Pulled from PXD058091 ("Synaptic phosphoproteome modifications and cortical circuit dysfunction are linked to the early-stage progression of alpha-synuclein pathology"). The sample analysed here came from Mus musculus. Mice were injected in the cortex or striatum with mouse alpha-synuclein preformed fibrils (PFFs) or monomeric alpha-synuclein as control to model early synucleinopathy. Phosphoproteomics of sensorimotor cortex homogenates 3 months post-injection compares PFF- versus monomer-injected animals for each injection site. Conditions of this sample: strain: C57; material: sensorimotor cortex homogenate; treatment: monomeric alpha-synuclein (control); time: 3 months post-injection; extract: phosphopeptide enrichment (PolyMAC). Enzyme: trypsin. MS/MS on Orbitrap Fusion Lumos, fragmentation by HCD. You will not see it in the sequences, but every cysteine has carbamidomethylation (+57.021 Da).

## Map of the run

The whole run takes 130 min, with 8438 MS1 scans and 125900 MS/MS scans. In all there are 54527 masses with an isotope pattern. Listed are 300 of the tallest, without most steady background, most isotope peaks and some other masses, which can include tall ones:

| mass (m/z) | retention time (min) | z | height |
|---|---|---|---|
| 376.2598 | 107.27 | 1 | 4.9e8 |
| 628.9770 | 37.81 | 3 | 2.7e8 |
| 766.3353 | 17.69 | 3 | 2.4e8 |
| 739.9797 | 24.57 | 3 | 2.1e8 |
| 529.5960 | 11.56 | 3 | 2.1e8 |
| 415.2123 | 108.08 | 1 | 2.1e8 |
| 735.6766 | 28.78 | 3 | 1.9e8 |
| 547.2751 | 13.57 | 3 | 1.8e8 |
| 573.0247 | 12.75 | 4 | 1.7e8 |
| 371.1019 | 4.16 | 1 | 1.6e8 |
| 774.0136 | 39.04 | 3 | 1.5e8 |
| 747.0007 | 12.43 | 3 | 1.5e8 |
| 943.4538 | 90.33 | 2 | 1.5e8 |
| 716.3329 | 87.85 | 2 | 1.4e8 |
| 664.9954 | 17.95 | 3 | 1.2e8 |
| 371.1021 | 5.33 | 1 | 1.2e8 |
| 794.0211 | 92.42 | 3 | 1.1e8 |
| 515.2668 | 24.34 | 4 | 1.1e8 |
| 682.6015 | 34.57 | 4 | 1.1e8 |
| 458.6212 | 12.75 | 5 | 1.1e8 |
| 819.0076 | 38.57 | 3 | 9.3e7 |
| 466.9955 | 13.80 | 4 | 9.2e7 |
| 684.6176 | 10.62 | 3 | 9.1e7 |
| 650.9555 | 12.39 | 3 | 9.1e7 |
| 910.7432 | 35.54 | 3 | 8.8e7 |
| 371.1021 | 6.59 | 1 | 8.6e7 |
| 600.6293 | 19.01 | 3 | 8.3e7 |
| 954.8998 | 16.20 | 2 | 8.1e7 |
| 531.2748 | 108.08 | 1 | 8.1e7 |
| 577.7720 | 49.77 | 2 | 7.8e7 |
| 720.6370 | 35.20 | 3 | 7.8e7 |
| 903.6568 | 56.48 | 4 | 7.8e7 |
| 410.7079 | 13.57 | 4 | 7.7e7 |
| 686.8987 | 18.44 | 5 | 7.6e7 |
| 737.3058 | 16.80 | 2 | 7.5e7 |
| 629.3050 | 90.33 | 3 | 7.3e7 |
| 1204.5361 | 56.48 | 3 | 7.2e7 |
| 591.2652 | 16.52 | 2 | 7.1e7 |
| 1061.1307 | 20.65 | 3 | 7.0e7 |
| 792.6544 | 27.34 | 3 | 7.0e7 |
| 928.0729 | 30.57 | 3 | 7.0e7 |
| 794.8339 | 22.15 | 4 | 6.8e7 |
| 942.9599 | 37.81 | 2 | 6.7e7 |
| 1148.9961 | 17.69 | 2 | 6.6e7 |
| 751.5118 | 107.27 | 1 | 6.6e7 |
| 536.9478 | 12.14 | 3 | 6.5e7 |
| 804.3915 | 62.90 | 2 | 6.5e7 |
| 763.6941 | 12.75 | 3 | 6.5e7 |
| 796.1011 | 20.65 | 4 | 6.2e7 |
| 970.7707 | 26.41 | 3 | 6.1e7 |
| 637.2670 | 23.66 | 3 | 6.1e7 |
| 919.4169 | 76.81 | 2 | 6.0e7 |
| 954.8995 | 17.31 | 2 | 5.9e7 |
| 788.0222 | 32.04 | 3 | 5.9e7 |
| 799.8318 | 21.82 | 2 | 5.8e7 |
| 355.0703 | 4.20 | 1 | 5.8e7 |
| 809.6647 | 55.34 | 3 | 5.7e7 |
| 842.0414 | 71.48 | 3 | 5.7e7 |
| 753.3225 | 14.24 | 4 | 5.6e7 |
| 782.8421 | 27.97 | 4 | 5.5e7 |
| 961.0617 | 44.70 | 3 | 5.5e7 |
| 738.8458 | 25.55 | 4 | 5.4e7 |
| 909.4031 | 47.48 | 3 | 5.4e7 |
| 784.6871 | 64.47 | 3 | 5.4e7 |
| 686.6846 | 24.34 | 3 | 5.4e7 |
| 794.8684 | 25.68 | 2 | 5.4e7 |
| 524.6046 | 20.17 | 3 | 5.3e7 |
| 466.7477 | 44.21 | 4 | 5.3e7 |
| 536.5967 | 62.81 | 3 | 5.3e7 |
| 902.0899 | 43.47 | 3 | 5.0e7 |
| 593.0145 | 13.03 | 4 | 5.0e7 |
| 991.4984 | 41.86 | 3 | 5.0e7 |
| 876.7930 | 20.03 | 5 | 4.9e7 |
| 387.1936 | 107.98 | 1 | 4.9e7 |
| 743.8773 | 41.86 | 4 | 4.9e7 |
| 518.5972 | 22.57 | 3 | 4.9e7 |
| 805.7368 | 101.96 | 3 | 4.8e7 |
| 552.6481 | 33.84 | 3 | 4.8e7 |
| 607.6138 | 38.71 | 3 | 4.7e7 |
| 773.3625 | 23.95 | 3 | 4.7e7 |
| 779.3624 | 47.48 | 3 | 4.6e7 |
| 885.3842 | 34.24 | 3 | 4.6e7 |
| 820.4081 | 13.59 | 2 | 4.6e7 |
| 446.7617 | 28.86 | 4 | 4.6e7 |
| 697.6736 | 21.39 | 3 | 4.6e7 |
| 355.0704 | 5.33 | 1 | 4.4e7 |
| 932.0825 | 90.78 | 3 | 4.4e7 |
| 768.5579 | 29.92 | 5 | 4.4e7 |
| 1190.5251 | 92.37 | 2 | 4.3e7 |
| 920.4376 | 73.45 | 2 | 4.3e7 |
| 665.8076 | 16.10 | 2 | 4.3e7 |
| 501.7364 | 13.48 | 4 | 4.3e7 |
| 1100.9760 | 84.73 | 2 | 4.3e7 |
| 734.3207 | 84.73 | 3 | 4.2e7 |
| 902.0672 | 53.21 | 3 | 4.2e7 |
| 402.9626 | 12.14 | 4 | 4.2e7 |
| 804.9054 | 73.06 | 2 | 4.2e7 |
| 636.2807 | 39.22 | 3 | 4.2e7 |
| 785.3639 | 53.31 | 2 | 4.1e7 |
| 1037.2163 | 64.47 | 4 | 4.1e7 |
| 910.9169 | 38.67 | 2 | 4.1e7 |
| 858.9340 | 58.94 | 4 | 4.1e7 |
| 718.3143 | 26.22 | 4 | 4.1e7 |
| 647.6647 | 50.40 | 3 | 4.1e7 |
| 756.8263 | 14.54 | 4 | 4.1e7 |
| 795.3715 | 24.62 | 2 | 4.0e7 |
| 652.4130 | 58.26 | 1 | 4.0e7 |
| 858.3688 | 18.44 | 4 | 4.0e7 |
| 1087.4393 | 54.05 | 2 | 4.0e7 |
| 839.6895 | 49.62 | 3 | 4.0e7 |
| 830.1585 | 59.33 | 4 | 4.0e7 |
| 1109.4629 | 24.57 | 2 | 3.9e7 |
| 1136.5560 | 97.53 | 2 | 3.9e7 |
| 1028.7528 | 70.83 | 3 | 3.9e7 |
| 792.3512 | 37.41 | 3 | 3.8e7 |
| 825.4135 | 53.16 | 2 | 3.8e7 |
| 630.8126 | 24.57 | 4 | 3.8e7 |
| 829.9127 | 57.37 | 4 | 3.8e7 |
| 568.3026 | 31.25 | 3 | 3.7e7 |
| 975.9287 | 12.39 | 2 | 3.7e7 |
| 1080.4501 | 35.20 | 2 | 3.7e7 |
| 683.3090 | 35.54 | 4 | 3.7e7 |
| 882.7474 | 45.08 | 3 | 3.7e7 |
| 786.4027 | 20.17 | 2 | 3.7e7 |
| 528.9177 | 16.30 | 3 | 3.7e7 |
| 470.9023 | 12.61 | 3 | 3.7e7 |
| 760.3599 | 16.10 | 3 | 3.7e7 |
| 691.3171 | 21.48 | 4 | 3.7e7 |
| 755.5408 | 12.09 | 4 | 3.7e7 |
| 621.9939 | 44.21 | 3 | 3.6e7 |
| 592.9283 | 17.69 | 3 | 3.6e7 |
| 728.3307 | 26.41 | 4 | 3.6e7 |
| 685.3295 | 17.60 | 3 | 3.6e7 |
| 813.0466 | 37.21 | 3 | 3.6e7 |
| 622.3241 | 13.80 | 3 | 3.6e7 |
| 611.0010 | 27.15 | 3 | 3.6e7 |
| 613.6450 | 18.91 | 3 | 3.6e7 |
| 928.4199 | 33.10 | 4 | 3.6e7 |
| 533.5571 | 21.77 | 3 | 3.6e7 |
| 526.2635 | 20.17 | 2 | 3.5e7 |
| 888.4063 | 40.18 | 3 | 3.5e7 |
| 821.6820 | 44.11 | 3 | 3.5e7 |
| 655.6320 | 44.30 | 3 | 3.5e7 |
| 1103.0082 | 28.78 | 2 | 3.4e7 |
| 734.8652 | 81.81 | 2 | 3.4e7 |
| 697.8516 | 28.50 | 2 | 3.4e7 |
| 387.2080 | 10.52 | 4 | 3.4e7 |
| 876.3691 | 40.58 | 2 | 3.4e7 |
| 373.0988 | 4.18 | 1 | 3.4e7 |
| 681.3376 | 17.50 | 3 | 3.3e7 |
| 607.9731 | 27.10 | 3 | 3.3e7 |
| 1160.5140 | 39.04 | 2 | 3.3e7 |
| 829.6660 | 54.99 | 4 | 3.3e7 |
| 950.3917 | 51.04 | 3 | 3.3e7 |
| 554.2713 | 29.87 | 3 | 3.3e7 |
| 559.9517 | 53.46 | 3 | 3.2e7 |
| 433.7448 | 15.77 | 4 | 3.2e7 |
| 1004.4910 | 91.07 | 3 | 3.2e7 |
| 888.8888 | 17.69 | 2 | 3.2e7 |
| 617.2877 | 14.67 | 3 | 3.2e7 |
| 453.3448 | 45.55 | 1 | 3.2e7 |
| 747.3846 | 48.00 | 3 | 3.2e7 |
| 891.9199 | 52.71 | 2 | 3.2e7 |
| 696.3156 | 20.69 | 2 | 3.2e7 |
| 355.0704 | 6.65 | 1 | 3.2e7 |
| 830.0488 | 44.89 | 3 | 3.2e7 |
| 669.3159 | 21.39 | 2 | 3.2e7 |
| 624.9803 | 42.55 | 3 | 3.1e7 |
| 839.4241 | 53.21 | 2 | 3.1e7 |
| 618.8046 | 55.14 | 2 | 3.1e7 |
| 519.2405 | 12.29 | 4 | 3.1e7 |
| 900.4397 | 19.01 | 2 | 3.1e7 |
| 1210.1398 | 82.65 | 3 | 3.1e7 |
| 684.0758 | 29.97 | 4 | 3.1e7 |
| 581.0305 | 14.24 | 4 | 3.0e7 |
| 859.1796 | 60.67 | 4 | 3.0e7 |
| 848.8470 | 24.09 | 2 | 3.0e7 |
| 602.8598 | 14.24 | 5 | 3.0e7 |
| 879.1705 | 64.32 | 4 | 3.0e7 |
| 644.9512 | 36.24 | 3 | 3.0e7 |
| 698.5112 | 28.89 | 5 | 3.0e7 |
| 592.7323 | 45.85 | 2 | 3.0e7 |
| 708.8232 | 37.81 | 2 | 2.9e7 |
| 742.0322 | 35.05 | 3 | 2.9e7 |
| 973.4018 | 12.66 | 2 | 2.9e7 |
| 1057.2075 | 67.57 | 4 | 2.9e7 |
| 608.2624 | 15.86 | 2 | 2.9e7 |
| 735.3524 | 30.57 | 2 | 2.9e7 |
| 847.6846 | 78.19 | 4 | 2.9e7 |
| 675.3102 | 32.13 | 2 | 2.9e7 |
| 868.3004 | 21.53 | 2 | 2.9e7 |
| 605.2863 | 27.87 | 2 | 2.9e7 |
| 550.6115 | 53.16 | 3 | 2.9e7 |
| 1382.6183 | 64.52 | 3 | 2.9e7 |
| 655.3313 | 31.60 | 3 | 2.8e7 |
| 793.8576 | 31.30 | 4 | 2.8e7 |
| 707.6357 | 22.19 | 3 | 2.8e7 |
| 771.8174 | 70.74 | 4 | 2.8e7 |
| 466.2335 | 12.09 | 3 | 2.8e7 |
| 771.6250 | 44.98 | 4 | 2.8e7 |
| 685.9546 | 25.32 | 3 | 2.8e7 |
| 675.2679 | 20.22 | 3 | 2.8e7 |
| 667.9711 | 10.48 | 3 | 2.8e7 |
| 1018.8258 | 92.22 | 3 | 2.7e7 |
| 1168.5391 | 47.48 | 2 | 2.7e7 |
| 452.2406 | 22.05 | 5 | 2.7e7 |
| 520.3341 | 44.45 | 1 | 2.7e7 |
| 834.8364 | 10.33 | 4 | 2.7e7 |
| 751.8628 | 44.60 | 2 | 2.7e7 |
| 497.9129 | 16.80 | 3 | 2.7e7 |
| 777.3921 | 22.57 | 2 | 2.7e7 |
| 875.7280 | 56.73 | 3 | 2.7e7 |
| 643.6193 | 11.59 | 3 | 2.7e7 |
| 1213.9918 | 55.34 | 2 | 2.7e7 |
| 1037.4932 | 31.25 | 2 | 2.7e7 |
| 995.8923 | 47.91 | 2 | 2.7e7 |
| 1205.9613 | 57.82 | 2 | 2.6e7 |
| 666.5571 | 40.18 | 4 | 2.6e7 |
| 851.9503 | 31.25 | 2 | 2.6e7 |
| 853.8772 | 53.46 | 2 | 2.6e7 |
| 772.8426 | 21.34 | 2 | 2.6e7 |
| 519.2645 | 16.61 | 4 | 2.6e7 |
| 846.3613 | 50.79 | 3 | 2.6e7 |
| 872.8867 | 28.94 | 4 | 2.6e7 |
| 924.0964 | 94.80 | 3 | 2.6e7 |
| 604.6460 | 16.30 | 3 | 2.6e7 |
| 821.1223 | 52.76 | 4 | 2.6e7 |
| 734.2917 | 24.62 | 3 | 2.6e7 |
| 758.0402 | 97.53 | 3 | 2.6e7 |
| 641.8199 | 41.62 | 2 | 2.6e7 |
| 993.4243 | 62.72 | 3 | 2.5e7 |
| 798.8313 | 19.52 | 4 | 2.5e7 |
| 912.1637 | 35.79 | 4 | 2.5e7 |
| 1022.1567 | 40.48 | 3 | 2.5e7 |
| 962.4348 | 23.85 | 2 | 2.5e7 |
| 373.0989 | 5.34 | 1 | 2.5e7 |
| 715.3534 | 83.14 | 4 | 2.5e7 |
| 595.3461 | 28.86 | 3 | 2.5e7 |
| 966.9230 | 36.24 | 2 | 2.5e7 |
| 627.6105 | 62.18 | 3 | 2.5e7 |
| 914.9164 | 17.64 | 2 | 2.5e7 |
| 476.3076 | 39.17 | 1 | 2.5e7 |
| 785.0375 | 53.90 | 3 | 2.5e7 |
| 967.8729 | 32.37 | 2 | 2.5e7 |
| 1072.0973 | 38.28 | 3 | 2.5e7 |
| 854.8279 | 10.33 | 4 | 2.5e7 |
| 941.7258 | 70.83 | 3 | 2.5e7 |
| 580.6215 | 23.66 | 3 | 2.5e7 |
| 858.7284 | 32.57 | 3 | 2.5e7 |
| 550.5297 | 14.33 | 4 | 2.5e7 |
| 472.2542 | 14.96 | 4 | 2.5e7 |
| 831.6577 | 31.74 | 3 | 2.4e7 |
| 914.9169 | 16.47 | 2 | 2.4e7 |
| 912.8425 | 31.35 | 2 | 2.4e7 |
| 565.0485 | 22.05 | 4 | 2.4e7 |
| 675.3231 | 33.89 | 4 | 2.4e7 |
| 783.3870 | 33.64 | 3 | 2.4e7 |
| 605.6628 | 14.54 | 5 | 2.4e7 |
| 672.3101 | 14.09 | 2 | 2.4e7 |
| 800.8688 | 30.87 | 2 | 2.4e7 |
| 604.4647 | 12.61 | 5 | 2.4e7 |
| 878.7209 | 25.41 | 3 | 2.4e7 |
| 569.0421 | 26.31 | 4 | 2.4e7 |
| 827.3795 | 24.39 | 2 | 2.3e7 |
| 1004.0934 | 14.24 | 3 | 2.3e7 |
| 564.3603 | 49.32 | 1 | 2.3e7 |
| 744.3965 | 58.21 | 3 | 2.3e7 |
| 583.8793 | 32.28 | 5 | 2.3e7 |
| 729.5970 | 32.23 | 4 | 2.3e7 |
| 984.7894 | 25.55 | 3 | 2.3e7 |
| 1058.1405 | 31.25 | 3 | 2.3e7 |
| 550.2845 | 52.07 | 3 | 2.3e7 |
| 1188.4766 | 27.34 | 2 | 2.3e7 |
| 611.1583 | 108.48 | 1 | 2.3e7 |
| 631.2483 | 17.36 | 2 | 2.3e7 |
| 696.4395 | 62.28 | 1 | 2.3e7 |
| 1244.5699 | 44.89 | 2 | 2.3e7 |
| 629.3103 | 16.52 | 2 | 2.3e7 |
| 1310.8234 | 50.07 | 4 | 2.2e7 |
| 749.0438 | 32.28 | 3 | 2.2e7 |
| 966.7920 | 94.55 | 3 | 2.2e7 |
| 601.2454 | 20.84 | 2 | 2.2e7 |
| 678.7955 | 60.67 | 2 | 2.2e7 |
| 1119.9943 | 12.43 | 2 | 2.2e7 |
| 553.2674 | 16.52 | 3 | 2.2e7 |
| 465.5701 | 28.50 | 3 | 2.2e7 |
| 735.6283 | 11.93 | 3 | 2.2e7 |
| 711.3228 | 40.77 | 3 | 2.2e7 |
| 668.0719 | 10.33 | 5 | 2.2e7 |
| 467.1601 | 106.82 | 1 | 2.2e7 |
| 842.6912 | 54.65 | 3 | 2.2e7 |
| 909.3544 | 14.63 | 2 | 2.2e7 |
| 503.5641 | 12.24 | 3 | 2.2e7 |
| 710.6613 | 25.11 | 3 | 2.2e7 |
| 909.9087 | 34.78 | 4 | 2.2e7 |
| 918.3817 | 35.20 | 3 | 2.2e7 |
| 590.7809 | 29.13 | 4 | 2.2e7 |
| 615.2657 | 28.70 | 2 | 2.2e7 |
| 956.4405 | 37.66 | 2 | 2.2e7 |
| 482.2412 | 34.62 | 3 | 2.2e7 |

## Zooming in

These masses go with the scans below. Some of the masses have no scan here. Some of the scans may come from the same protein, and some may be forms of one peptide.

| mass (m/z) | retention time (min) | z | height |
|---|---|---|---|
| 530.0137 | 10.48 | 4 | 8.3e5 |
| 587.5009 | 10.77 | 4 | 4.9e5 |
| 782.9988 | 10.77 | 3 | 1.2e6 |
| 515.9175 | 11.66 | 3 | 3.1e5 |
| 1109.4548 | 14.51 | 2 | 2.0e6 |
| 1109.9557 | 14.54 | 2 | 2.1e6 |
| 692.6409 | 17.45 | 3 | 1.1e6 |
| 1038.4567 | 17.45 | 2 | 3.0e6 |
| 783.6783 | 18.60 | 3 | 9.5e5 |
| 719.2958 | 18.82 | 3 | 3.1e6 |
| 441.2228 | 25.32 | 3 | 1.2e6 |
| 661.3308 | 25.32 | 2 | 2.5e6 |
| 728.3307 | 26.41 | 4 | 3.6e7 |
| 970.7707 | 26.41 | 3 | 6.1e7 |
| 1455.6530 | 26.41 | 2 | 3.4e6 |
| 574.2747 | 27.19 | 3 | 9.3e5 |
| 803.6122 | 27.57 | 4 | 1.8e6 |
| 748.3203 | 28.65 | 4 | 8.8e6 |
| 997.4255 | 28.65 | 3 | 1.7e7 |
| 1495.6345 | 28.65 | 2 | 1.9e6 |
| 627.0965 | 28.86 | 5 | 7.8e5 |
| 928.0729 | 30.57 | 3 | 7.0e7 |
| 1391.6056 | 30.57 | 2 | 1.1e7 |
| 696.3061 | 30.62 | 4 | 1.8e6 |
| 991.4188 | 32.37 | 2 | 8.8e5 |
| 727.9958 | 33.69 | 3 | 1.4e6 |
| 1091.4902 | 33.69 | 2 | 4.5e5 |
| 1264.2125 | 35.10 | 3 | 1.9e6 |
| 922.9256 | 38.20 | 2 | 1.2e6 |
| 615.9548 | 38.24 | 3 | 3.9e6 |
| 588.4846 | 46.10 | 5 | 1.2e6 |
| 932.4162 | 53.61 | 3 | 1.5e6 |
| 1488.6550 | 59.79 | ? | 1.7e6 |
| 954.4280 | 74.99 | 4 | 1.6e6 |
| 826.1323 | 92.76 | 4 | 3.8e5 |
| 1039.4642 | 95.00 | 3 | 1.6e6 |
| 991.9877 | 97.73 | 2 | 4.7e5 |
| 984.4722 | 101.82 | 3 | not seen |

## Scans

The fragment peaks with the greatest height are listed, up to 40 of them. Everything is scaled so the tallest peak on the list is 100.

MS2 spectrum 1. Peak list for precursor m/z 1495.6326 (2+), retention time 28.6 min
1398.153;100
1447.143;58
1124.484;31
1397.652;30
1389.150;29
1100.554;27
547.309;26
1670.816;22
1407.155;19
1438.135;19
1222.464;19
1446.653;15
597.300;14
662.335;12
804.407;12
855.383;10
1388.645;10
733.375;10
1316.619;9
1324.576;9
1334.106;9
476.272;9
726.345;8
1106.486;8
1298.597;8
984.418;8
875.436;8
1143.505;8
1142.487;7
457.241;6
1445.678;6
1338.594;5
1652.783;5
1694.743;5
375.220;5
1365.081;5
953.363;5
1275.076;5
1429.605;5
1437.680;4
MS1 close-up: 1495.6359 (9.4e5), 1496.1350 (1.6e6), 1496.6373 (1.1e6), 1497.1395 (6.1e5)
Annotated peaks:
375.220 y(3) +EVK
476.272 y(4) +T
547.309 y(5) +A
662.335 y(6) +D
733.375 y(7) +A
804.407 y(8) +A
875.436 y(9) +A
1100.554 y(11) +PQ
1316.619 y(13) +SE
1445.678 y(14) +E
1670.816 y(16) +PK
457.241 b(5)
953.363 b(9)
1222.464 b(23)++
1298.597 y(13)-H2O
1652.783 y(16)-H2O
597.300 b(7)-H3PO4
726.345 b(8)-H3PO4
855.383 b(9)-H3PO4
984.418 b(10)-H3PO4
1446.653 precursor-H3PO4++
Rank 1: KAEGAGT[Phospho]EEEGT[Phospho]PKESEPQAAADATEVK
Estimated probability: 95%
Protein: Brain acid soluble protein 1 (Basp1, Q91XV3)

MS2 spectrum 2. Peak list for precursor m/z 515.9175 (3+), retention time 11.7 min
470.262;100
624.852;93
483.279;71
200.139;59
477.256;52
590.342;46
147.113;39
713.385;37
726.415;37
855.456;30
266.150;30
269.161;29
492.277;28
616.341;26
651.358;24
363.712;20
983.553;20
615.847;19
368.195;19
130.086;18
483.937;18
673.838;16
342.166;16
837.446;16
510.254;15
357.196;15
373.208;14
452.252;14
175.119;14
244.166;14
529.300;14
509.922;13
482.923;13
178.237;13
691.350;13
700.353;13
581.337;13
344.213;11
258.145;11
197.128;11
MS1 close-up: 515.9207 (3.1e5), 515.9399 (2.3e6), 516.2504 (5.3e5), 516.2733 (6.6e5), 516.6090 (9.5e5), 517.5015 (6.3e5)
Annotated peaks:
147.113 y(1) +K
244.166 y(2) +P
529.300 y(5) +PTS
713.385 y(7) +PS
357.196 y(7)++
130.086 y(1)-NH3
368.195 b(7)-H3PO4++
Rank 1: S[Phospho]PTKTHTPSPTSPK
Estimated probability: 75%
Next best: SPTKTHT[Phospho]PSPTSPK, probability 5%
Localization is not certain.
Protein: Adenylyl cyclase-associated protein 2 (Cap2, Q9CYT6), if the peptide is right

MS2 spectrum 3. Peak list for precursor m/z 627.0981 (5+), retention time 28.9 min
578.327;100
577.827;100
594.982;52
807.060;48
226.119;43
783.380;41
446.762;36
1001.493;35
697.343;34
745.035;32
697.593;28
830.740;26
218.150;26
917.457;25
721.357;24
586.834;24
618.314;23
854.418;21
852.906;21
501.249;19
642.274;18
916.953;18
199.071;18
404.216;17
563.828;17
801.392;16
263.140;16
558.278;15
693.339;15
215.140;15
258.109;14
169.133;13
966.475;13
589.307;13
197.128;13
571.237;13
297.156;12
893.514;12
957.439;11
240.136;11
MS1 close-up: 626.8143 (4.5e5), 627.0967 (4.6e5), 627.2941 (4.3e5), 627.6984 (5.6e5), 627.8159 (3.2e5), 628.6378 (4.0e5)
Annotated peaks:
218.150 y(2) +AK
404.216 y(4) +GE
1001.493 y(10)
501.249 y(10)++
852.906 y(16)++
916.953 y(17)++ +K
966.475 y(18)++ +V
721.357 y(20)+++ +TE
745.035 y(21)+++ +A
783.380 y(22)+++ +D
807.060 y(23)+++ +A
830.740 y(24)+++ +A
854.418 y(25)+++ +A
571.237 b(5)
642.274 b(6) +A
199.071 b(2)-H2O
258.109 int. AAD
297.156 int. PQA
917.457 y(17)++ iso1
Rank 1: ESEPQAAADATEVKESTEEKPKDAADGEAK
Estimated probability: 90%
Protein: Brain acid soluble protein 1 (Basp1, Q91XV3)

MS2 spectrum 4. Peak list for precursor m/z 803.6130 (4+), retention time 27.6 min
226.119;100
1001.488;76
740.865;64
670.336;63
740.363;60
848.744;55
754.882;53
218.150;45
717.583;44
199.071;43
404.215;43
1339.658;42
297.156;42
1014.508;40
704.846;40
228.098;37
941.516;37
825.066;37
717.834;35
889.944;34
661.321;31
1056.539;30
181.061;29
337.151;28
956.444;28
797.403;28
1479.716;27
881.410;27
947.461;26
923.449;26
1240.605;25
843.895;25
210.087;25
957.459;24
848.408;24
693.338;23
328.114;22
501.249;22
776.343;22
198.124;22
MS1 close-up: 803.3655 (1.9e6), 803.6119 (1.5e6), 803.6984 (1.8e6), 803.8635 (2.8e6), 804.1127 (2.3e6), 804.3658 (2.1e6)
Annotated peaks:
218.150 y(2) +AK
404.215 y(4) +GE
661.321 y(7) +AAD
776.343 y(8) +D
1001.488 y(10) +PK
501.249 y(10)++
843.895 y(16)-H3PO4++
199.071 b(2)-H2O
328.114 b(3)-H2O
297.156 int. PQA
Rank 1: ESEPQAAADATEVKES[Phospho]TEEKPKDAADGEAK
Estimated probability: 30%
Next best: ES[Phospho]EPQAAADATEVKESTEEKPKDAADGEAK, probability 15%; ESEPQAAADATEVKEST[Phospho]EEKPKDAADGEAK, probability 15%
Localization is not certain.
Protein: Brain acid soluble protein 1 (Basp1, Q91XV3), if the peptide is right

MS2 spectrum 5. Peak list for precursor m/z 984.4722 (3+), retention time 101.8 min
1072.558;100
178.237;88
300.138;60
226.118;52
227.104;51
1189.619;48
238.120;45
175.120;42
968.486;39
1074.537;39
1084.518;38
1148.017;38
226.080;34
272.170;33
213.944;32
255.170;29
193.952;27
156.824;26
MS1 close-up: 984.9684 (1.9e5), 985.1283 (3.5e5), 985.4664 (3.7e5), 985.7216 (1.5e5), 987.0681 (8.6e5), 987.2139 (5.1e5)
Annotated peaks: no assignments
Rank 1: unidentified

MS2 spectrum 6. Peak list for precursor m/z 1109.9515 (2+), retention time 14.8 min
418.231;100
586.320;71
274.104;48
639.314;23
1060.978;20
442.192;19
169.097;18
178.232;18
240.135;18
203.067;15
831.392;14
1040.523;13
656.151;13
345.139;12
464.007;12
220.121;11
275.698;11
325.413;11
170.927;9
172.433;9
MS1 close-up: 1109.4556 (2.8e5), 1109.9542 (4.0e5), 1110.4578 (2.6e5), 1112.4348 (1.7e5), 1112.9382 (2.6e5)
Annotated peaks:
418.231 y(4)
586.320 y(6) +PA
203.067 b(2) +SD
274.104 b(3) +A
345.139 b(4) +A
442.192 b(5) +P
169.097 int. AP
240.135 int. AAP
Rank 1: SDAAPAASDS[Phospho]KPSS[Phospho]AEPAPSSK as its M+1 isotope
Estimated probability: 25%
Next best: SDAAPAASDS[Phospho]KPS[Phospho]SAEPAPSSK as its M+1 isotope, probability 25%; SDAAPAASDSKPS[Phospho]S[Phospho]AEPAPSSK as its M+1 isotope, probability 15%; SDAAPAAS[Phospho]DSKPS[Phospho]SAEPAPSSK as its M+1 isotope, probability 10%
Localization is not certain.
Protein: Brain acid soluble protein 1 (Basp1, Q91XV3), if the peptide is right

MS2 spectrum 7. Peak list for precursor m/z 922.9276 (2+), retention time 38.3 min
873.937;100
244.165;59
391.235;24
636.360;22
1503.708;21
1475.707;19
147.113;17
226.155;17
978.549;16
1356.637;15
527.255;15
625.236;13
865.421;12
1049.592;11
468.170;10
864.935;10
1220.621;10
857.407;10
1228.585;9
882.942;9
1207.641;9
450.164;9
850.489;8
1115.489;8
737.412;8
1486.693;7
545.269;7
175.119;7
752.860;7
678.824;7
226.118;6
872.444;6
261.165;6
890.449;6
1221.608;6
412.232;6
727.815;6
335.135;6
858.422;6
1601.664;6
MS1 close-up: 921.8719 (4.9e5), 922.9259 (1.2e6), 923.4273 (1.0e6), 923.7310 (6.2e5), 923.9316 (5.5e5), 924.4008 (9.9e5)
Annotated peaks:
147.113 y(1) +K
244.165 y(2) +P
391.235 y(3) +F
890.449 y(7)
1220.621 y(10) +KSD
625.236 b(5)
727.815 b(12)++
1601.664 b(13) +F
226.155 y(2)-H2O
872.444 y(7)-H2O
412.232 b(4)-H3PO4
527.255 b(5)-H3PO4
857.407 b(8)-H3PO4
1115.489 b(10)-H3PO4
1228.585 b(11)-H3PO4
1356.637 b(12)-H3PO4
678.824 b(12)-H3PO4++
1503.708 b(13)-H3PO4
873.937 precursor-H3PO4++
Rank 1: SRS[Phospho]VDKSDEELQFPK
Estimated probability: 60%
Next best: S[Phospho]RSVDKSDEELQFPK, probability 35%
Localization is not certain.
Protein: Spire type actin nucleation factor 1 (Spire1, A0A5H1ZRL1)

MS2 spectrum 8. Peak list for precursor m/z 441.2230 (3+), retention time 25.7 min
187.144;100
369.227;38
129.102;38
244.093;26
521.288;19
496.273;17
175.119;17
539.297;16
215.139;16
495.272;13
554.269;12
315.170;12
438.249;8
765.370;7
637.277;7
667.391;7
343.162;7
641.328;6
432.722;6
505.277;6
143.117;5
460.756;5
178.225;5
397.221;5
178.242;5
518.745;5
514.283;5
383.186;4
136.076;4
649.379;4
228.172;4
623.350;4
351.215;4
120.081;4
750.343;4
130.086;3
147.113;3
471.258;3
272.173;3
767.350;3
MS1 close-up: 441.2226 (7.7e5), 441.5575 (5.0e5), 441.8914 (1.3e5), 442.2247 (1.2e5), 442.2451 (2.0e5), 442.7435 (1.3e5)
Annotated peaks:
175.119 y(1) +R
272.173 y(2) +P
369.227 y(3) +P
637.277 y(5) +TS[Phospho]
765.370 y(6) +K
383.186 y(6)++
432.722 y(7)++ +V
518.745 y(9)++ +GD
554.269 y(10)++ +A
215.139 b(2) +TL
351.215 y(3)-H2O
438.249 y(4)-H3PO4
539.297 y(5)-H3PO4
667.391 y(6)-H3PO4
505.277 y(10)-H3PO4++
187.144 a(2)
228.172 int. VK
244.093 int. AGD
343.162 int. AGDV
Rank 1: TLAGDVKTS[Phospho]PPR
Estimated probability: 95%
Protein: AKT-interacting protein (Aktip, Q64362)

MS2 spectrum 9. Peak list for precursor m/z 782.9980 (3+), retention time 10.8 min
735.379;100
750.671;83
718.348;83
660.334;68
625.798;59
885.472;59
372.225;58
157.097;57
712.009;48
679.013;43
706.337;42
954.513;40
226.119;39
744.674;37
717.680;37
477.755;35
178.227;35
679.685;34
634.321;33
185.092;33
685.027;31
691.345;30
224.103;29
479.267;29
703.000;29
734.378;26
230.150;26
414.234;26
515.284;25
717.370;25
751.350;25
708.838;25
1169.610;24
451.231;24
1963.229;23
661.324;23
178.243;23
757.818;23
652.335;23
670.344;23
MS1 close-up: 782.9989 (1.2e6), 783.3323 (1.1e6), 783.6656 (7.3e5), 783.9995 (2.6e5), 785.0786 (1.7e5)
Annotated peaks:
372.225 y(3) +PQK
660.334 y(6) +SNS
885.472 y(8) +PK
625.798 y(11)++ +PTS[Phospho]
757.818 y(13)++ +PS[Phospho]
185.092 b(2) +SP
414.234 b(4) +TK
515.284 b(5) +T
652.335 b(6) +H
954.513 y(9)-H3PO4
477.755 y(9)-H3PO4++
708.838 y(13)-H3PO4++
634.321 b(6)-H2O
735.379 b(7)-H3PO4
157.097 a(2)
226.119 int. PQ
230.150 int. TK
Rank 1: SPTKTHT[Phospho]PS[Phospho]PTS[Phospho]PKSNSPQK
Estimated probability: 90%
Protein: Adenylyl cyclase-associated protein 2 (Cap2, Q9CYT6)

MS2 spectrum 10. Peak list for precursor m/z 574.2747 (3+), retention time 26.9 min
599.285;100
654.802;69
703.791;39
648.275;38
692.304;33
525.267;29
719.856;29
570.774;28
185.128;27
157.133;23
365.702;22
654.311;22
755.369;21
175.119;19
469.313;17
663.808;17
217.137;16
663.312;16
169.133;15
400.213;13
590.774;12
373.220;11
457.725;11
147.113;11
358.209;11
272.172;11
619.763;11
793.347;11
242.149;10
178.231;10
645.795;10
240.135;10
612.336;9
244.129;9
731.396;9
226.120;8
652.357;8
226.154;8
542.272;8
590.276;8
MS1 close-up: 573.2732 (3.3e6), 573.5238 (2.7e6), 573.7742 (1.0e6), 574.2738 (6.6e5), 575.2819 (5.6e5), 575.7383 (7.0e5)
Annotated peaks:
175.119 y(1) +R
365.702 y(6)++
619.763 y(10)++
648.275 y(11)++ +G
185.128 b(2) +LA
400.213 y(7)-H3PO4++
457.725 y(8)-H3PO4++
570.774 y(10)-H3PO4++
599.285 y(11)-H3PO4++
663.312 y(12)-H3PO4++
703.791 y(12)-NH3++
719.856 y(13)-H3PO4++
755.369 y(14)-H3PO4++
157.133 a(2)
242.149 int. IQ
663.808 y(12)-H3PO4++ iso1
Rank 1: LAIQGPEDS[Phospho]PSRQSR
Estimated probability: 95%
Protein: Myeloid leukemia factor 2 (Mlf2, Q99KX1)

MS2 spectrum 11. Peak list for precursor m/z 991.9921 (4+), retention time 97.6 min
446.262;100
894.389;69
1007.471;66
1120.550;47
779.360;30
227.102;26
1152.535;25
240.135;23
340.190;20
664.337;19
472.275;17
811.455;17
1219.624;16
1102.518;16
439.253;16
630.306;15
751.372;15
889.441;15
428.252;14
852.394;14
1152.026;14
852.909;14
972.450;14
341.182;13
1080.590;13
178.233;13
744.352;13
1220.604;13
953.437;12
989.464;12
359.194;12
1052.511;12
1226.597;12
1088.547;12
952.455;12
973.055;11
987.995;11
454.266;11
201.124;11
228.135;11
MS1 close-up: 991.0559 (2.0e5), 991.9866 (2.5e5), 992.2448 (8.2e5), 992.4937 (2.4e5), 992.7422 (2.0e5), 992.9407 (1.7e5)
Annotated peaks:
446.262 y(4)
664.337 y(6) +SM
779.360 y(7) +D
894.389 y(8) +D
1007.471 y(9) +I
1120.550 y(10) +L
1219.624 y(11) +V
472.275 b(5)
811.455 b(8) +PEI
428.252 y(4)-H2O
989.464 y(9)-H2O
240.135 b(3)-H2O
454.266 b(5)-H2O
1080.590 b(11)-H2O
201.124 int. SL
227.102 int. PE
228.135 int. LN
340.190 int. PEI
359.194 int. GSLT
439.253 int. PEIV
Rank 1: LGSLTPEIVSTPSS[Phospho]PEEEDKSILNAAVLIDDSMPTTK
Estimated probability: 40%
Next best: LGSLTPEIVST[Phospho]PSSPEEEDKSILNAAVLIDDSMPTTK, probability 15%; LGSLTPEIVS[Phospho]TPSSPEEEDKSILNAAVLIDDSMPTTK, probability 10%; LGSLTPEIVSTPSSPEEEDKS[Phospho]ILNAAVLIDDSMPTTK, probability 10%
Localization is not certain.
Protein: UBX domain-containing protein 2B (Ubxn2b, Q0KL01), if the peptide is right

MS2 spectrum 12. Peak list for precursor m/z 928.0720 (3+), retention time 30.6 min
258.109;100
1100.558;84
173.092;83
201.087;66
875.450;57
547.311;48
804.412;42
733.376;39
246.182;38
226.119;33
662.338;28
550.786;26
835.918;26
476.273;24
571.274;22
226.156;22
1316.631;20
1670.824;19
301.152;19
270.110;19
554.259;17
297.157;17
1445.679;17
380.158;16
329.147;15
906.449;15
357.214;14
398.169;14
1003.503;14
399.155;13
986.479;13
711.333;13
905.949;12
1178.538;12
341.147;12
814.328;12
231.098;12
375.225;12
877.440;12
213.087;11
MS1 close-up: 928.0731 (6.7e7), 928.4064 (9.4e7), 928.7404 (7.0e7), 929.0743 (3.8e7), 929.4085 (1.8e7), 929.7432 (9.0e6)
Relative to scan 1, the neutral mass is about 208.06 Da lighter. The peaks in common include scan 1's y(6), y(7), y(8), y(9), y(11), y(13), y(14) and y(16).
Annotated peaks:
246.182 y(2) +VK
375.225 y(3) +E
476.273 y(4) +T
547.311 y(5) +A
662.338 y(6) +D
733.376 y(7) +A
804.412 y(8) +A
875.450 y(9) +A
1003.503 y(10) +Q
1100.558 y(11) +P
550.786 y(11)++
1316.631 y(13) +SE
1445.679 y(14) +E
1670.824 y(16) +PK
835.918 y(16)++
201.087 b(2) +AE
258.109 b(3) +G
329.147 b(4) +A
357.214 y(3)-H2O
986.479 y(10)-NH3
877.440 y(17)-H3PO4++
905.949 y(18)-H3PO4++
1178.538 y(23)-H3PO4++
173.092 a(2)
301.152 a(4)
213.087 int. TE-H2O
226.119 int. PQ
226.156 int. PK
231.098 int. TE
297.157 int. PQA
554.259 int. PQAAAD
571.274 int. PKESE
906.449 y(18)-H3PO4++ iso1
Rank 1: AEGAGTEEEGT[Phospho]PKESEPQAAADATEVK
Estimated probability: 99%
Protein: Brain acid soluble protein 1 (Basp1, Q91XV3)

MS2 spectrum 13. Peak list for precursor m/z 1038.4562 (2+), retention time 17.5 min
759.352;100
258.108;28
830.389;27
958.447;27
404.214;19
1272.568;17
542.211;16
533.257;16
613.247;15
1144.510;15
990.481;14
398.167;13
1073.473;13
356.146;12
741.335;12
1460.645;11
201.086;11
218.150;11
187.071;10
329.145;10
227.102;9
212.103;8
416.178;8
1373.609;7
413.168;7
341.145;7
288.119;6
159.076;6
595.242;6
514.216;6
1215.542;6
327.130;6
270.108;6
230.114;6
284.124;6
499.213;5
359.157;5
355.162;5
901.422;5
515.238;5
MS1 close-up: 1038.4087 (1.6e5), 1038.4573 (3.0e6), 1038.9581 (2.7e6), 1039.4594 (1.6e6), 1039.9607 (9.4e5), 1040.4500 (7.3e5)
Annotated peaks:
218.150 y(2) +AK
404.214 y(4) +GE
533.257 y(5) +E
759.352 y(7) +PE
830.389 y(8) +A
901.422 y(9) +A
958.447 y(10) +G
1073.473 y(11) +D
1144.510 y(12) +A
1215.542 y(13) +A
1272.568 y(14) +G
1373.609 y(15) +T
1460.645 y(16) +S
258.108 b(3) +AGE
329.145 b(4) +A
416.178 b(5) +S
741.335 y(7)-H2O
398.167 b(5)-H2O
230.114 a(3)
159.076 int. AS
187.071 int. GE
201.086 int. EA
227.102 int. PE
270.108 int. EAS-H2O
288.119 int. EAS
356.146 int. PEE
359.157 int. EASA
413.168 int. PEEG
542.211 int. PEEGE
613.247 int. PEEGEA
Rank 1: AGEASAESTGAADGAAPEEGEAK
Estimated probability: 99%
Protein: Brain acid soluble protein 1 (Basp1, Q91XV3)

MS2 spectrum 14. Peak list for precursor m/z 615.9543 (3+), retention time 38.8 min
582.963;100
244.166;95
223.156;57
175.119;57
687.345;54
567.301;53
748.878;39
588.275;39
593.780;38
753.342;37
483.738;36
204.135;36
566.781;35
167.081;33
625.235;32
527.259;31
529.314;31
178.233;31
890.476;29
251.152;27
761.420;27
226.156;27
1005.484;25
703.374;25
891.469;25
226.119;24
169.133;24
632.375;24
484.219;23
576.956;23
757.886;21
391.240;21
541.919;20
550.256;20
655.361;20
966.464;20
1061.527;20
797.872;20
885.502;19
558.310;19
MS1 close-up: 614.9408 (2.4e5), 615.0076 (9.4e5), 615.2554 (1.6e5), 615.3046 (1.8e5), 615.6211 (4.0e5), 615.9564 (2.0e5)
Annotated peaks:
244.166 y(2) +PK
391.240 y(3) +F
632.375 y(5) +LQ
761.420 y(6) +E
890.476 y(7) +E
1005.484 y(8) +D
625.235 b(5)
753.342 b(6) +K
226.156 y(2)-H2O
527.259 b(5)-H3PO4
655.361 b(6)-H3PO4
582.963 precursor-H3PO4+++
Rank 1: S[Phospho]RSVDKSDEELQFPK as its M+1 isotope
Estimated probability: 50%
Next best: SRS[Phospho]VDKSDEELQFPK as its M+1 isotope, probability 45%
Localization is not certain.
Protein: Spire type actin nucleation factor 1 (Spire1, A0A5H1ZRL1)

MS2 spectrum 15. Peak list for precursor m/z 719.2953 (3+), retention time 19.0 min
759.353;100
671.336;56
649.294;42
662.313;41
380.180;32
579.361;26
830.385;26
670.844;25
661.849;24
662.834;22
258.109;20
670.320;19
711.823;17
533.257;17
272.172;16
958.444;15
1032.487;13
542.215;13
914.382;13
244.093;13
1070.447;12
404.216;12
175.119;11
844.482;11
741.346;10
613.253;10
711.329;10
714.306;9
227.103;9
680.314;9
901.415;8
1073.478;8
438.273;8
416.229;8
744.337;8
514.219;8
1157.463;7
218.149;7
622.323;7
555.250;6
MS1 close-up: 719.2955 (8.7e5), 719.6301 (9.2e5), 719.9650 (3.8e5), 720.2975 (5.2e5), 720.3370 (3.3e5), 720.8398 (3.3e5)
Annotated peaks:
218.149 y(2) +AK
404.216 y(4) +GE
533.257 y(5) +E
759.353 y(7) +PE
380.180 y(7)++
830.385 y(8) +A
901.415 y(9) +A
958.444 y(10) +G
1073.478 y(11) +D
914.382 y(19)++
258.109 b(3) +AGE
741.346 y(7)-H2O
1157.463 b(14)-H3PO4
244.093 int. ADG
Rank 1: AGEAS[Phospho]AESTGAADGAAPEEGEAK
Estimated probability: 35%
Next best: AGEASAES[Phospho]TGAADGAAPEEGEAK, probability 35%; AGEASAEST[Phospho]GAADGAAPEEGEAK, probability 15%
Localization is not certain.
Protein: Brain acid soluble protein 1 (Basp1, Q91XV3)

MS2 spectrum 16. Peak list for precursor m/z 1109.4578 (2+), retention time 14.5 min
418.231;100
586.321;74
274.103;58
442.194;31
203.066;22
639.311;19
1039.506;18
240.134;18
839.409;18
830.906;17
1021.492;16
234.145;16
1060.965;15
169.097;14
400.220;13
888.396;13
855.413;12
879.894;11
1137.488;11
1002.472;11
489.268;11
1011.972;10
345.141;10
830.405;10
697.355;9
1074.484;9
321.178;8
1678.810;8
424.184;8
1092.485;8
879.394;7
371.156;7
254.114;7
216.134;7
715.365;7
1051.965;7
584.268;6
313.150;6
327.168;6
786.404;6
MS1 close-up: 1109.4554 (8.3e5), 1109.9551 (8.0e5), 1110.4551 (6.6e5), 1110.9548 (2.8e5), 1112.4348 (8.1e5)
Annotated peaks:
234.145 y(2) +SK
321.178 y(3) +S
418.231 y(4) +P
489.268 y(5) +A
586.321 y(6) +P
715.365 y(7) +E
786.404 y(8) +A
1137.488 y(11) +PSS[Phospho]
203.066 b(2) +SD
274.103 b(3) +A
345.141 b(4) +A
442.194 b(5) +P
584.268 b(7) +AA
216.134 y(2)-H2O
400.220 y(4)-H2O
697.355 y(7)-H2O
855.413 y(9)-H3PO4
1039.506 y(11)-H3PO4
888.396 y(18)-H3PO4++
424.184 b(5)-H2O
169.097 int. AP
240.134 int. AAP
327.168 int. PAAS
Rank 1: SDAAPAASDS[Phospho]KPSS[Phospho]AEPAPSSK
Estimated probability: 40%
Next best: SDAAPAAS[Phospho]DSKPSS[Phospho]AEPAPSSK, probability 25%; SDAAPAASDS[Phospho]KPS[Phospho]SAEPAPSSK, probability 15%; SDAAPAAS[Phospho]DSKPS[Phospho]SAEPAPSSK, probability 15%
Localization is not certain.
Protein: Brain acid soluble protein 1 (Basp1, Q91XV3)

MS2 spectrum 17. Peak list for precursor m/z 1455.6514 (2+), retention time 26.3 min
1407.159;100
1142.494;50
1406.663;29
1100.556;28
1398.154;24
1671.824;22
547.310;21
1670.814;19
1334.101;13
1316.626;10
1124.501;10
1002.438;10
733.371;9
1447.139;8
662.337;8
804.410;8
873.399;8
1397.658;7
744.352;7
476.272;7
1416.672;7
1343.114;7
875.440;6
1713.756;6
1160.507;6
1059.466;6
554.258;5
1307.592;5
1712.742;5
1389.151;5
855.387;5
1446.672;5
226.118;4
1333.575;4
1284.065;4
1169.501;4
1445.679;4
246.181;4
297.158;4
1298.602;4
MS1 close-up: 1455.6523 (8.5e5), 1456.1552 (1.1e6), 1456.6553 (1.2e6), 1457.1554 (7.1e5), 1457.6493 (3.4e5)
Compared with scan 1, this peptide measures about 79.96 Da lighter. Recurring here: that scan's y(6), y(7), y(8), y(9), y(11), y(13), y(14) and y(16). Shifted by that mass: that scan's b(9) to 873.399.
Annotated peaks:
246.181 y(2) +VK
476.272 y(4) +TE
547.310 y(5) +A
662.337 y(6) +D
733.371 y(7) +A
804.410 y(8) +A
875.440 y(9) +A
1100.556 y(11) +PQ
1316.626 y(13) +SE
1445.679 y(14) +E
1670.814 y(16) +PK
744.352 b(8)
873.399 b(9) +E
1002.438 b(10) +E
1059.466 b(11) +G
1298.602 y(13)-H2O
855.387 b(9)-H2O
1142.494 b(12)-H3PO4
1712.742 b(17)-H3PO4
1284.065 b(26)-H3PO4++
1406.663 precursor-H3PO4++
1447.139 precursor-NH3++
226.118 int. PQ
297.158 int. PQA
554.258 int. PQAAAD
1446.672 y(14) iso1
1671.824 y(16) iso1
1713.756 b(17)-H3PO4 iso1
Rank 1: KAEGAGTEEEGT[Phospho]PKESEPQAAADATEVK
Estimated probability: 98%
Protein: Brain acid soluble protein 1 (Basp1, Q91XV3)

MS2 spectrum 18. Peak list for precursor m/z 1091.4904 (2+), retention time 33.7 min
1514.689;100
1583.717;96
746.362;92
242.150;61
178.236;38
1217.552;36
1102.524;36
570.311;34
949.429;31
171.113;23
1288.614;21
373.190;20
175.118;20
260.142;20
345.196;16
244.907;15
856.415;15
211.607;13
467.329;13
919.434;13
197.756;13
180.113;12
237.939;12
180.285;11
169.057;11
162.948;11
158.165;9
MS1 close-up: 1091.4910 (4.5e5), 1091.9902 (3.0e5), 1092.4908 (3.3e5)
Annotated peaks:
175.118 y(1) +R
746.362 y(7)
1102.524 y(10) +QVE
1217.552 y(11) +D
1514.689 y(14) +PEA
171.113 b(2) +VA
242.150 b(3) +A
373.190 b(4) +M
1583.717 y(15)-H3PO4
856.415 y(16)-H3PO4++
570.311 b(6)-H3PO4
345.196 a(4)
260.142 int. MK
Rank 1: VAAMKS[Phospho]PEADQVEPACGVSR
Estimated probability: 99%
Protein: Protein FAM110B (Fam110b, Q8C739)

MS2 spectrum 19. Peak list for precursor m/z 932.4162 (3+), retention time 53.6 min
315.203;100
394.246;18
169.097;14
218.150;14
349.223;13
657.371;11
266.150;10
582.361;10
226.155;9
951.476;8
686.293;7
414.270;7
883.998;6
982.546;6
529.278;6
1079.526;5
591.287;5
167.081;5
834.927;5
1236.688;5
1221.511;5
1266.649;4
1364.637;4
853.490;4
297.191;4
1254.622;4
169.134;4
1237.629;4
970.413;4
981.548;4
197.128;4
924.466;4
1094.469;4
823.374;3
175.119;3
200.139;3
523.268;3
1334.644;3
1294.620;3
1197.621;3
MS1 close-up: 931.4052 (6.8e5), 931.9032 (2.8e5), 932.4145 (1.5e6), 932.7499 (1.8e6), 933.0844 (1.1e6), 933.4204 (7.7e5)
Annotated peaks:
218.150 y(2) +AK
315.203 y(3) +P
414.270 y(4) +V
582.361 y(6) +PA
226.155 b(2) +KP
394.246 b(4) +PA
951.476 b(9)
1079.526 b(10) +Q
1294.620 b(12) +SQ
200.139 y(2)-H2O
297.191 y(3)-H2O
657.371 b(7)-H3PO4
853.490 b(9)-H3PO4
981.548 b(10)-H3PO4
169.097 int. PA
169.134 int. PV-CO
197.128 int. PV
266.150 int. PPA
686.293 int. PPS[Phospho]PVQ
Rank 1: KPPAPPS[Phospho]PVQSQS[Phospho]PSTNWS[Phospho]PAVPAK
Estimated probability: 55%
Next best: KPPAPPS[Phospho]PVQSQSPS[Phospho]TNWS[Phospho]PAVPAK, probability 10%; KPPAPPS[Phospho]PVQSQSPST[Phospho]NWS[Phospho]PAVPAK, probability 10%
Localization is not certain.
Protein: Serine/arginine repetitive matrix protein 1 (Srrm1, Q52KI8), if the peptide is right

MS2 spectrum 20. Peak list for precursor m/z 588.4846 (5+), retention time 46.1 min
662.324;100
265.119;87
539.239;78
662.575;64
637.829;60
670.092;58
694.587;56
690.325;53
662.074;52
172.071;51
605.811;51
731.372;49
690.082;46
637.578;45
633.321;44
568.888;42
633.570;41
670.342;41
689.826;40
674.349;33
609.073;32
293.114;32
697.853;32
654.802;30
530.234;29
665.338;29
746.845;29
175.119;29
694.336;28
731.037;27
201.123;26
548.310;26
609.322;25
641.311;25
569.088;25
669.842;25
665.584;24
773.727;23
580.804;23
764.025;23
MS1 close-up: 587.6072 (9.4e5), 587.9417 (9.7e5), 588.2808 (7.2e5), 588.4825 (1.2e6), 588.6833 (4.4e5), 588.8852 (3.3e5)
Annotated peaks:
665.338 y(14)-H3PO4++
568.888 precursor-H3PO4^5
569.088 precursor-H3PO4^5 iso1
Rank 1: APAPAAPAAAEPQAEAPAAAASSEQS[Phospho]VAVKE
Estimated probability: 40%
Protein: Brain acid soluble protein 1 (Basp1, Q91XV3), if the peptide is right

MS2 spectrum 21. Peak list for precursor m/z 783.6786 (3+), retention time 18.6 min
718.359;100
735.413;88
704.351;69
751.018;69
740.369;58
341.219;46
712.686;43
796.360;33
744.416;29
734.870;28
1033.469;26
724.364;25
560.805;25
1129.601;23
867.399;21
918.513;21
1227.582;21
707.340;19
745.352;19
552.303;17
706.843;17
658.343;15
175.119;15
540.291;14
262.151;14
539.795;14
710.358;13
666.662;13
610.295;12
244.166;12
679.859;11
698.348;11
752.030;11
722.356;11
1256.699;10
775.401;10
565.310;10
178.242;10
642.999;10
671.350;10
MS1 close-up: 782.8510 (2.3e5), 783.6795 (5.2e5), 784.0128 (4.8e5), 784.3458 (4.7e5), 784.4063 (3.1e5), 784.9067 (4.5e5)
Annotated peaks:
175.119 y(1) +R
262.151 y(2) +S
796.360 b(8)
867.399 b(9) +A
724.364 y(6)-NH3
560.805 y(10)-H3PO4++
1033.469 b(11)-H3PO4
751.018 precursor-H3PO4+++
Rank 1: [Acetyl]-ADRGGPAEAPS[Phospho]PRGS[Phospho]PRPESR
Estimated probability: 85%
Protein: Transmembrane protein 245 (Tmem245, B1AZA5)

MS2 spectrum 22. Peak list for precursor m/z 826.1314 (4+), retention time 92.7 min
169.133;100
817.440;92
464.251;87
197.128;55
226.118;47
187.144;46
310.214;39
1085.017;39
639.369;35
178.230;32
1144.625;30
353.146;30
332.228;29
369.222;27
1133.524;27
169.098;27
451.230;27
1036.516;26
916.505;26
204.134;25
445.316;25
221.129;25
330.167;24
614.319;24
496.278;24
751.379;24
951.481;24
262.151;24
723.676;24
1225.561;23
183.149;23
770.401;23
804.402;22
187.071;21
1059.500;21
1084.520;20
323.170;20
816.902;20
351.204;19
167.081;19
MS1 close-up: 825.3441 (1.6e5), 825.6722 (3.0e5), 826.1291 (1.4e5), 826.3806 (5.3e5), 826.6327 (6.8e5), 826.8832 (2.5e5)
Annotated peaks:
204.134 y(2) +GK
332.228 y(3) +K
445.316 y(4) +L
817.440 y(7) +NEE
916.505 y(8) +V
1144.625 y(10) +DL
187.071 b(2) +AD
496.278 b(5) +LPV
1133.524 y(20)-H3PO4++
310.214 int. LPV
330.167 int. TID
639.369 int. PVITID
Rank 1: ADLPVITIDPAS[Phospho]PQS[Phospho]PES[Phospho]VDLVNEELKGK
Estimated probability: 50%
Next best: ADLPVIT[Phospho]IDPAS[Phospho]PQS[Phospho]PESVDLVNEELKGK, probability 20%; ADLPVIT[Phospho]IDPASPQS[Phospho]PES[Phospho]VDLVNEELKGK, probability 5%
Localization is not certain.
Protein: Sodium/hydrogen exchanger 1 (Slc9a1, Q61165), if the peptide is right

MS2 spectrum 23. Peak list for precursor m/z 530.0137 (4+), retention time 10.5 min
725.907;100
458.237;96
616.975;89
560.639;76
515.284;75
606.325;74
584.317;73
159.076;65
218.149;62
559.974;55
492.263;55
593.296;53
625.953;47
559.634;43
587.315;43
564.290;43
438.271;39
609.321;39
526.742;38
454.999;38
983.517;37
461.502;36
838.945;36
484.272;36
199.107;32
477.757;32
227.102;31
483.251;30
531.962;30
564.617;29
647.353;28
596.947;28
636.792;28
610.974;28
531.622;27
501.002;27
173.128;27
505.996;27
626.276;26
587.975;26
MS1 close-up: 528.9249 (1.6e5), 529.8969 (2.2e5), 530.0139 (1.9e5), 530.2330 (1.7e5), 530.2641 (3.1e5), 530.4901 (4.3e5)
Annotated peaks:
218.149 y(2) +AK
515.284 y(5) +PAE
983.517 y(9)
492.263 y(9)++
725.907 y(13)++
484.272 y(13)+++
838.945 y(15)++ +PE
559.634 y(15)+++
159.076 b(2) +SA
483.251 y(9)-H2O++
Rank 1: SATT[Phospho]PEPNKKPENKPAEAK
Estimated probability: 80%
Next best: SAT[Phospho]TPEPNKKPENKPAEAK, probability 10%
Localization is not certain.
Protein: Gamma-aminobutyric acid receptor subunit alpha-2 (Gabra2, P26048)

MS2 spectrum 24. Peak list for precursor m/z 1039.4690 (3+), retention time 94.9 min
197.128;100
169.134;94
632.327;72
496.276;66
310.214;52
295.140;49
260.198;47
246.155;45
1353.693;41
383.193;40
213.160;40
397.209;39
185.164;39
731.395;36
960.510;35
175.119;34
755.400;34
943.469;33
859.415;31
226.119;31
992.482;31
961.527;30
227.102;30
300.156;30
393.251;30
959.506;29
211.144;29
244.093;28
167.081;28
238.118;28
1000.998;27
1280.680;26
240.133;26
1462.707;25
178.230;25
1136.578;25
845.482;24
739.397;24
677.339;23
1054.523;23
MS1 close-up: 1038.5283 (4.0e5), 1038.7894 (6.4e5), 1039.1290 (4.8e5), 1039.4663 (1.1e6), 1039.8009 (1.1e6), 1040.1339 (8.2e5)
Annotated peaks:
260.198 y(2) +LK
632.327 y(5) +NEE
731.395 y(6) +V
959.506 y(8) +DL
300.156 b(3) +ADL
397.209 b(4) +P
496.276 b(5) +V
1353.693 y(12)-H3PO4
310.214 int. LPV
960.510 y(8) iso1
Rank 1: ADLPVITIDPAS[Phospho]PQS[Phospho]PES[Phospho]VDLVNEELK
Estimated probability: 55%
Next best: ADLPVIT[Phospho]IDPAS[Phospho]PQSPES[Phospho]VDLVNEELK, probability 15%; ADLPVIT[Phospho]IDPASPQS[Phospho]PES[Phospho]VDLVNEELK, probability 15%
Localization is not certain.
Protein: Sodium/hydrogen exchanger 1 (Slc9a1, Q61165)

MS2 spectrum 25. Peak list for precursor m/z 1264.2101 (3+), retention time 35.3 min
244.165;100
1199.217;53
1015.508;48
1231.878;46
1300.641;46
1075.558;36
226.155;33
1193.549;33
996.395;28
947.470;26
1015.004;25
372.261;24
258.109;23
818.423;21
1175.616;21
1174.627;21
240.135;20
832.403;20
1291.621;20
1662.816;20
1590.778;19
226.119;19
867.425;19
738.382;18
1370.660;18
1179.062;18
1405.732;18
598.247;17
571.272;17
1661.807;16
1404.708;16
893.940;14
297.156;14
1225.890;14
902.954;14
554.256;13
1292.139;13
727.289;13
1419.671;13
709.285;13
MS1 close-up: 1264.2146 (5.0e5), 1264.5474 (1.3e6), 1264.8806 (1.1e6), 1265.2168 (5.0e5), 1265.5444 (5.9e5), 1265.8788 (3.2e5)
Annotated peaks:
244.165 y(2) +PK
372.261 y(3) +K
818.423 y(7)
947.470 y(8) +E
1075.558 y(9) +K
1174.627 y(10) +V
1404.708 y(12) +TE
738.382 y(13)++ +A
1590.778 y(14) +D
1661.807 y(15) +A
1015.004 y(19)++
258.109 b(3) +AEG
226.155 y(2)-H2O
893.940 y(17)-NH3++
1179.062 y(22)-NH3++
1291.621 y(24)-NH3++
598.247 b(7)-H3PO4
727.289 b(8)-H3PO4
226.119 int. PQ
297.156 int. PQA
554.256 int. PQAAAD
571.272 int. PKESE
1015.508 y(19)++ iso1
1662.816 y(15) iso1
Rank 1: AEGAGT[Phospho]EEEGT[Phospho]PKESEPQAAADATEVKESTEEKPK
Estimated probability: 40%
Next best: AEGAGTEEEGT[Phospho]PKES[Phospho]EPQAAADATEVKESTEEKPK, probability 30%; AEGAGT[Phospho]EEEGTPKES[Phospho]EPQAAADATEVKESTEEKPK, probability 25%
Localization is not certain.
Protein: Brain acid soluble protein 1 (Basp1, Q91XV3)

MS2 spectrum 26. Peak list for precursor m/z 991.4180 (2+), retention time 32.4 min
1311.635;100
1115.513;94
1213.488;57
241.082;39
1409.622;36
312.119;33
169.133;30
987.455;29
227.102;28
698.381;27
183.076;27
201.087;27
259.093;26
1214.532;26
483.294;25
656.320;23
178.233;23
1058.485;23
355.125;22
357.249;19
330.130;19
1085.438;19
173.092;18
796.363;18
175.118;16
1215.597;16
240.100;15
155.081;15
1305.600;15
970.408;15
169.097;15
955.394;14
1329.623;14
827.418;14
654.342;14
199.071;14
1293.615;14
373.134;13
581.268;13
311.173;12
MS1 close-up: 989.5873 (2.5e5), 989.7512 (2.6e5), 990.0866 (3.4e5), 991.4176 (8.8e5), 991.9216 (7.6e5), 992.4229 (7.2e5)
Annotated peaks:
357.249 y(3) +PLK
581.268 y(5) +GS[Phospho]
796.363 y(7) +SQ
1085.438 y(9) +CE
1213.488 y(11) +GA
1409.622 y(13) +PV
201.087 b(2) +EA
330.130 b(3) +E
483.294 y(5)-H3PO4
698.381 y(7)-H3PO4
827.418 y(8)-H3PO4
987.455 y(9)-H3PO4
1058.485 y(10)-H3PO4
1115.513 y(11)-H3PO4
1311.635 y(13)-H3PO4
656.320 y(13)-H3PO4++
183.076 b(2)-H2O
312.119 b(3)-H2O
173.092 a(2)
241.082 int. EE-H2O
259.093 int. EE
311.173 int. NPV
355.125 int. EEN-H2O
373.134 int. EEN
Rank 1: EAEENPVGACESQGS[Phospho]PLK
Estimated probability: 99%
Protein: SH3 and PX domain-containing protein 2A (Sh3pxd2a, O89032)

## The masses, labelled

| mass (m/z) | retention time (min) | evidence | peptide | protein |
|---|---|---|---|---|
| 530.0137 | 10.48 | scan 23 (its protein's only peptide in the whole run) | SATT[Phospho]PEPNKKPENKPAEAK (site uncertain) | Gabra2 (rests on one peptide) |
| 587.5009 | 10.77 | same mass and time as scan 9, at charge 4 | SPTKTHT[Phospho]PS[Phospho]PTS[Phospho]PKSNSPQK | Cap2 |
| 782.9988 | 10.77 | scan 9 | SPTKTHT[Phospho]PS[Phospho]PTS[Phospho]PKSNSPQK | Cap2 |
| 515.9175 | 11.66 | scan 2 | S[Phospho]PTKTHTPSPTSPK (uncertain) | Cap2, if the peptide is right |
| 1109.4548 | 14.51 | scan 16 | SDAAPAASDS[Phospho]KPSS[Phospho]AEPAPSSK (site uncertain) | Basp1 |
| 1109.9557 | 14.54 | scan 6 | SDAAPAASDS[Phospho]KPSS[Phospho]AEPAPSSK as its M+1 isotope (only a guess) | Basp1, if the peptide is right |
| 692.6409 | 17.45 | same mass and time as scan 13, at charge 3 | AGEASAESTGAADGAAPEEGEAK | Basp1 |
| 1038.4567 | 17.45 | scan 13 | AGEASAESTGAADGAAPEEGEAK | Basp1 |
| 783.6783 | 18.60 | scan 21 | [Acetyl]-ADRGGPAEAPS[Phospho]PRGS[Phospho]PRPESR | Tmem245 |
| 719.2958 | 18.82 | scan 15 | AGEAS[Phospho]AESTGAADGAAPEEGEAK (site uncertain) | Basp1 |
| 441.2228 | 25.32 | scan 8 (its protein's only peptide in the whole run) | TLAGDVKTS[Phospho]PPR | Aktip (rests on one peptide) |
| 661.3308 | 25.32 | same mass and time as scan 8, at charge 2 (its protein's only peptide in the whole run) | TLAGDVKTS[Phospho]PPR | Aktip (rests on one peptide) |
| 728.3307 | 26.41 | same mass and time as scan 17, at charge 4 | KAEGAGTEEEGT[Phospho]PKESEPQAAADATEVK | Basp1 |
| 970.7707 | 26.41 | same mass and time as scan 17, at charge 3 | KAEGAGTEEEGT[Phospho]PKESEPQAAADATEVK | Basp1 |
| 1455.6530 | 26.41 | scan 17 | KAEGAGTEEEGT[Phospho]PKESEPQAAADATEVK | Basp1 |
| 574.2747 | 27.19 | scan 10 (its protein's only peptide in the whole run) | LAIQGPEDS[Phospho]PSRQSR | Mlf2 (rests on one peptide) |
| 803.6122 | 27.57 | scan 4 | ESEPQAAADATEVKES[Phospho]TEEKPKDAADGEAK (only a guess) | Basp1, if the peptide is right |
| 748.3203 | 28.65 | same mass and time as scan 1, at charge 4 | KAEGAGT[Phospho]EEEGT[Phospho]PKESEPQAAADATEVK | Basp1 |
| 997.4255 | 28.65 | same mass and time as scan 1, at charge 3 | KAEGAGT[Phospho]EEEGT[Phospho]PKESEPQAAADATEVK | Basp1 |
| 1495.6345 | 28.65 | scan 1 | KAEGAGT[Phospho]EEEGT[Phospho]PKESEPQAAADATEVK | Basp1 |
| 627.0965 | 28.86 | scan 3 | ESEPQAAADATEVKESTEEKPKDAADGEAK | Basp1 |
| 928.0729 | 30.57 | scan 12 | AEGAGTEEEGT[Phospho]PKESEPQAAADATEVK | Basp1 |
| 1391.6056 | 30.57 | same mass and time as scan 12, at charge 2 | AEGAGTEEEGT[Phospho]PKESEPQAAADATEVK | Basp1 |
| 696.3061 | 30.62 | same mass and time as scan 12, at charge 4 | AEGAGTEEEGT[Phospho]PKESEPQAAADATEVK | Basp1 |
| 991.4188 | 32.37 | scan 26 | EAEENPVGACESQGS[Phospho]PLK | Sh3pxd2a |
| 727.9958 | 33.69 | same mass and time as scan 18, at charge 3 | VAAMKS[Phospho]PEADQVEPACGVSR | Fam110b |
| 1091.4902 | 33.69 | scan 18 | VAAMKS[Phospho]PEADQVEPACGVSR | Fam110b |
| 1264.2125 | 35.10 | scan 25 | AEGAGT[Phospho]EEEGT[Phospho]PKESEPQAAADATEVKESTEEKPK (site uncertain) | Basp1 |
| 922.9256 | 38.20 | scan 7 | SRS[Phospho]VDKSDEELQFPK (site uncertain) | Spire1 |
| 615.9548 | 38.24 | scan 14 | S[Phospho]RSVDKSDEELQFPK as its M+1 isotope (site uncertain) | Spire1 |
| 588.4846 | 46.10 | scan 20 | APAPAAPAAAEPQAEAPAAAASSEQS[Phospho]VAVKE (only a guess) | Basp1, if the peptide is right |
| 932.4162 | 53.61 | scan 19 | KPPAPPS[Phospho]PVQSQS[Phospho]PSTNWS[Phospho]PAVPAK (uncertain) | Srrm1, if the peptide is right |
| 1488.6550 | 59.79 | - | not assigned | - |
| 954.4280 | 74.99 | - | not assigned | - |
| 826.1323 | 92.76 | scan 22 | ADLPVITIDPAS[Phospho]PQS[Phospho]PES[Phospho]VDLVNEELKGK (uncertain) | Slc9a1, if the peptide is right |
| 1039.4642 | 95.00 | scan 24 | ADLPVITIDPAS[Phospho]PQS[Phospho]PES[Phospho]VDLVNEELK (site uncertain) | Slc9a1 |
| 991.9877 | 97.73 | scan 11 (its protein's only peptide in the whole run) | LGSLTPEIVSTPSS[Phospho]PEEEDKSILNAAVLIDDSMPTTK (only a guess) | Ubxn2b, if the peptide is right (rests on one peptide) |
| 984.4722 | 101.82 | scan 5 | not assigned | - |

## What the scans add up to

- Scans 1, 3, 12, 13, 15, 16, 17 and 25: 6 peptides of Brain acid soluble protein 1 (Basp1, Q91XV3). These scans cover residues 25-68, 124-146 and 160-181 of its 226 residues. Scans 4, 6 and 20 may belong here too.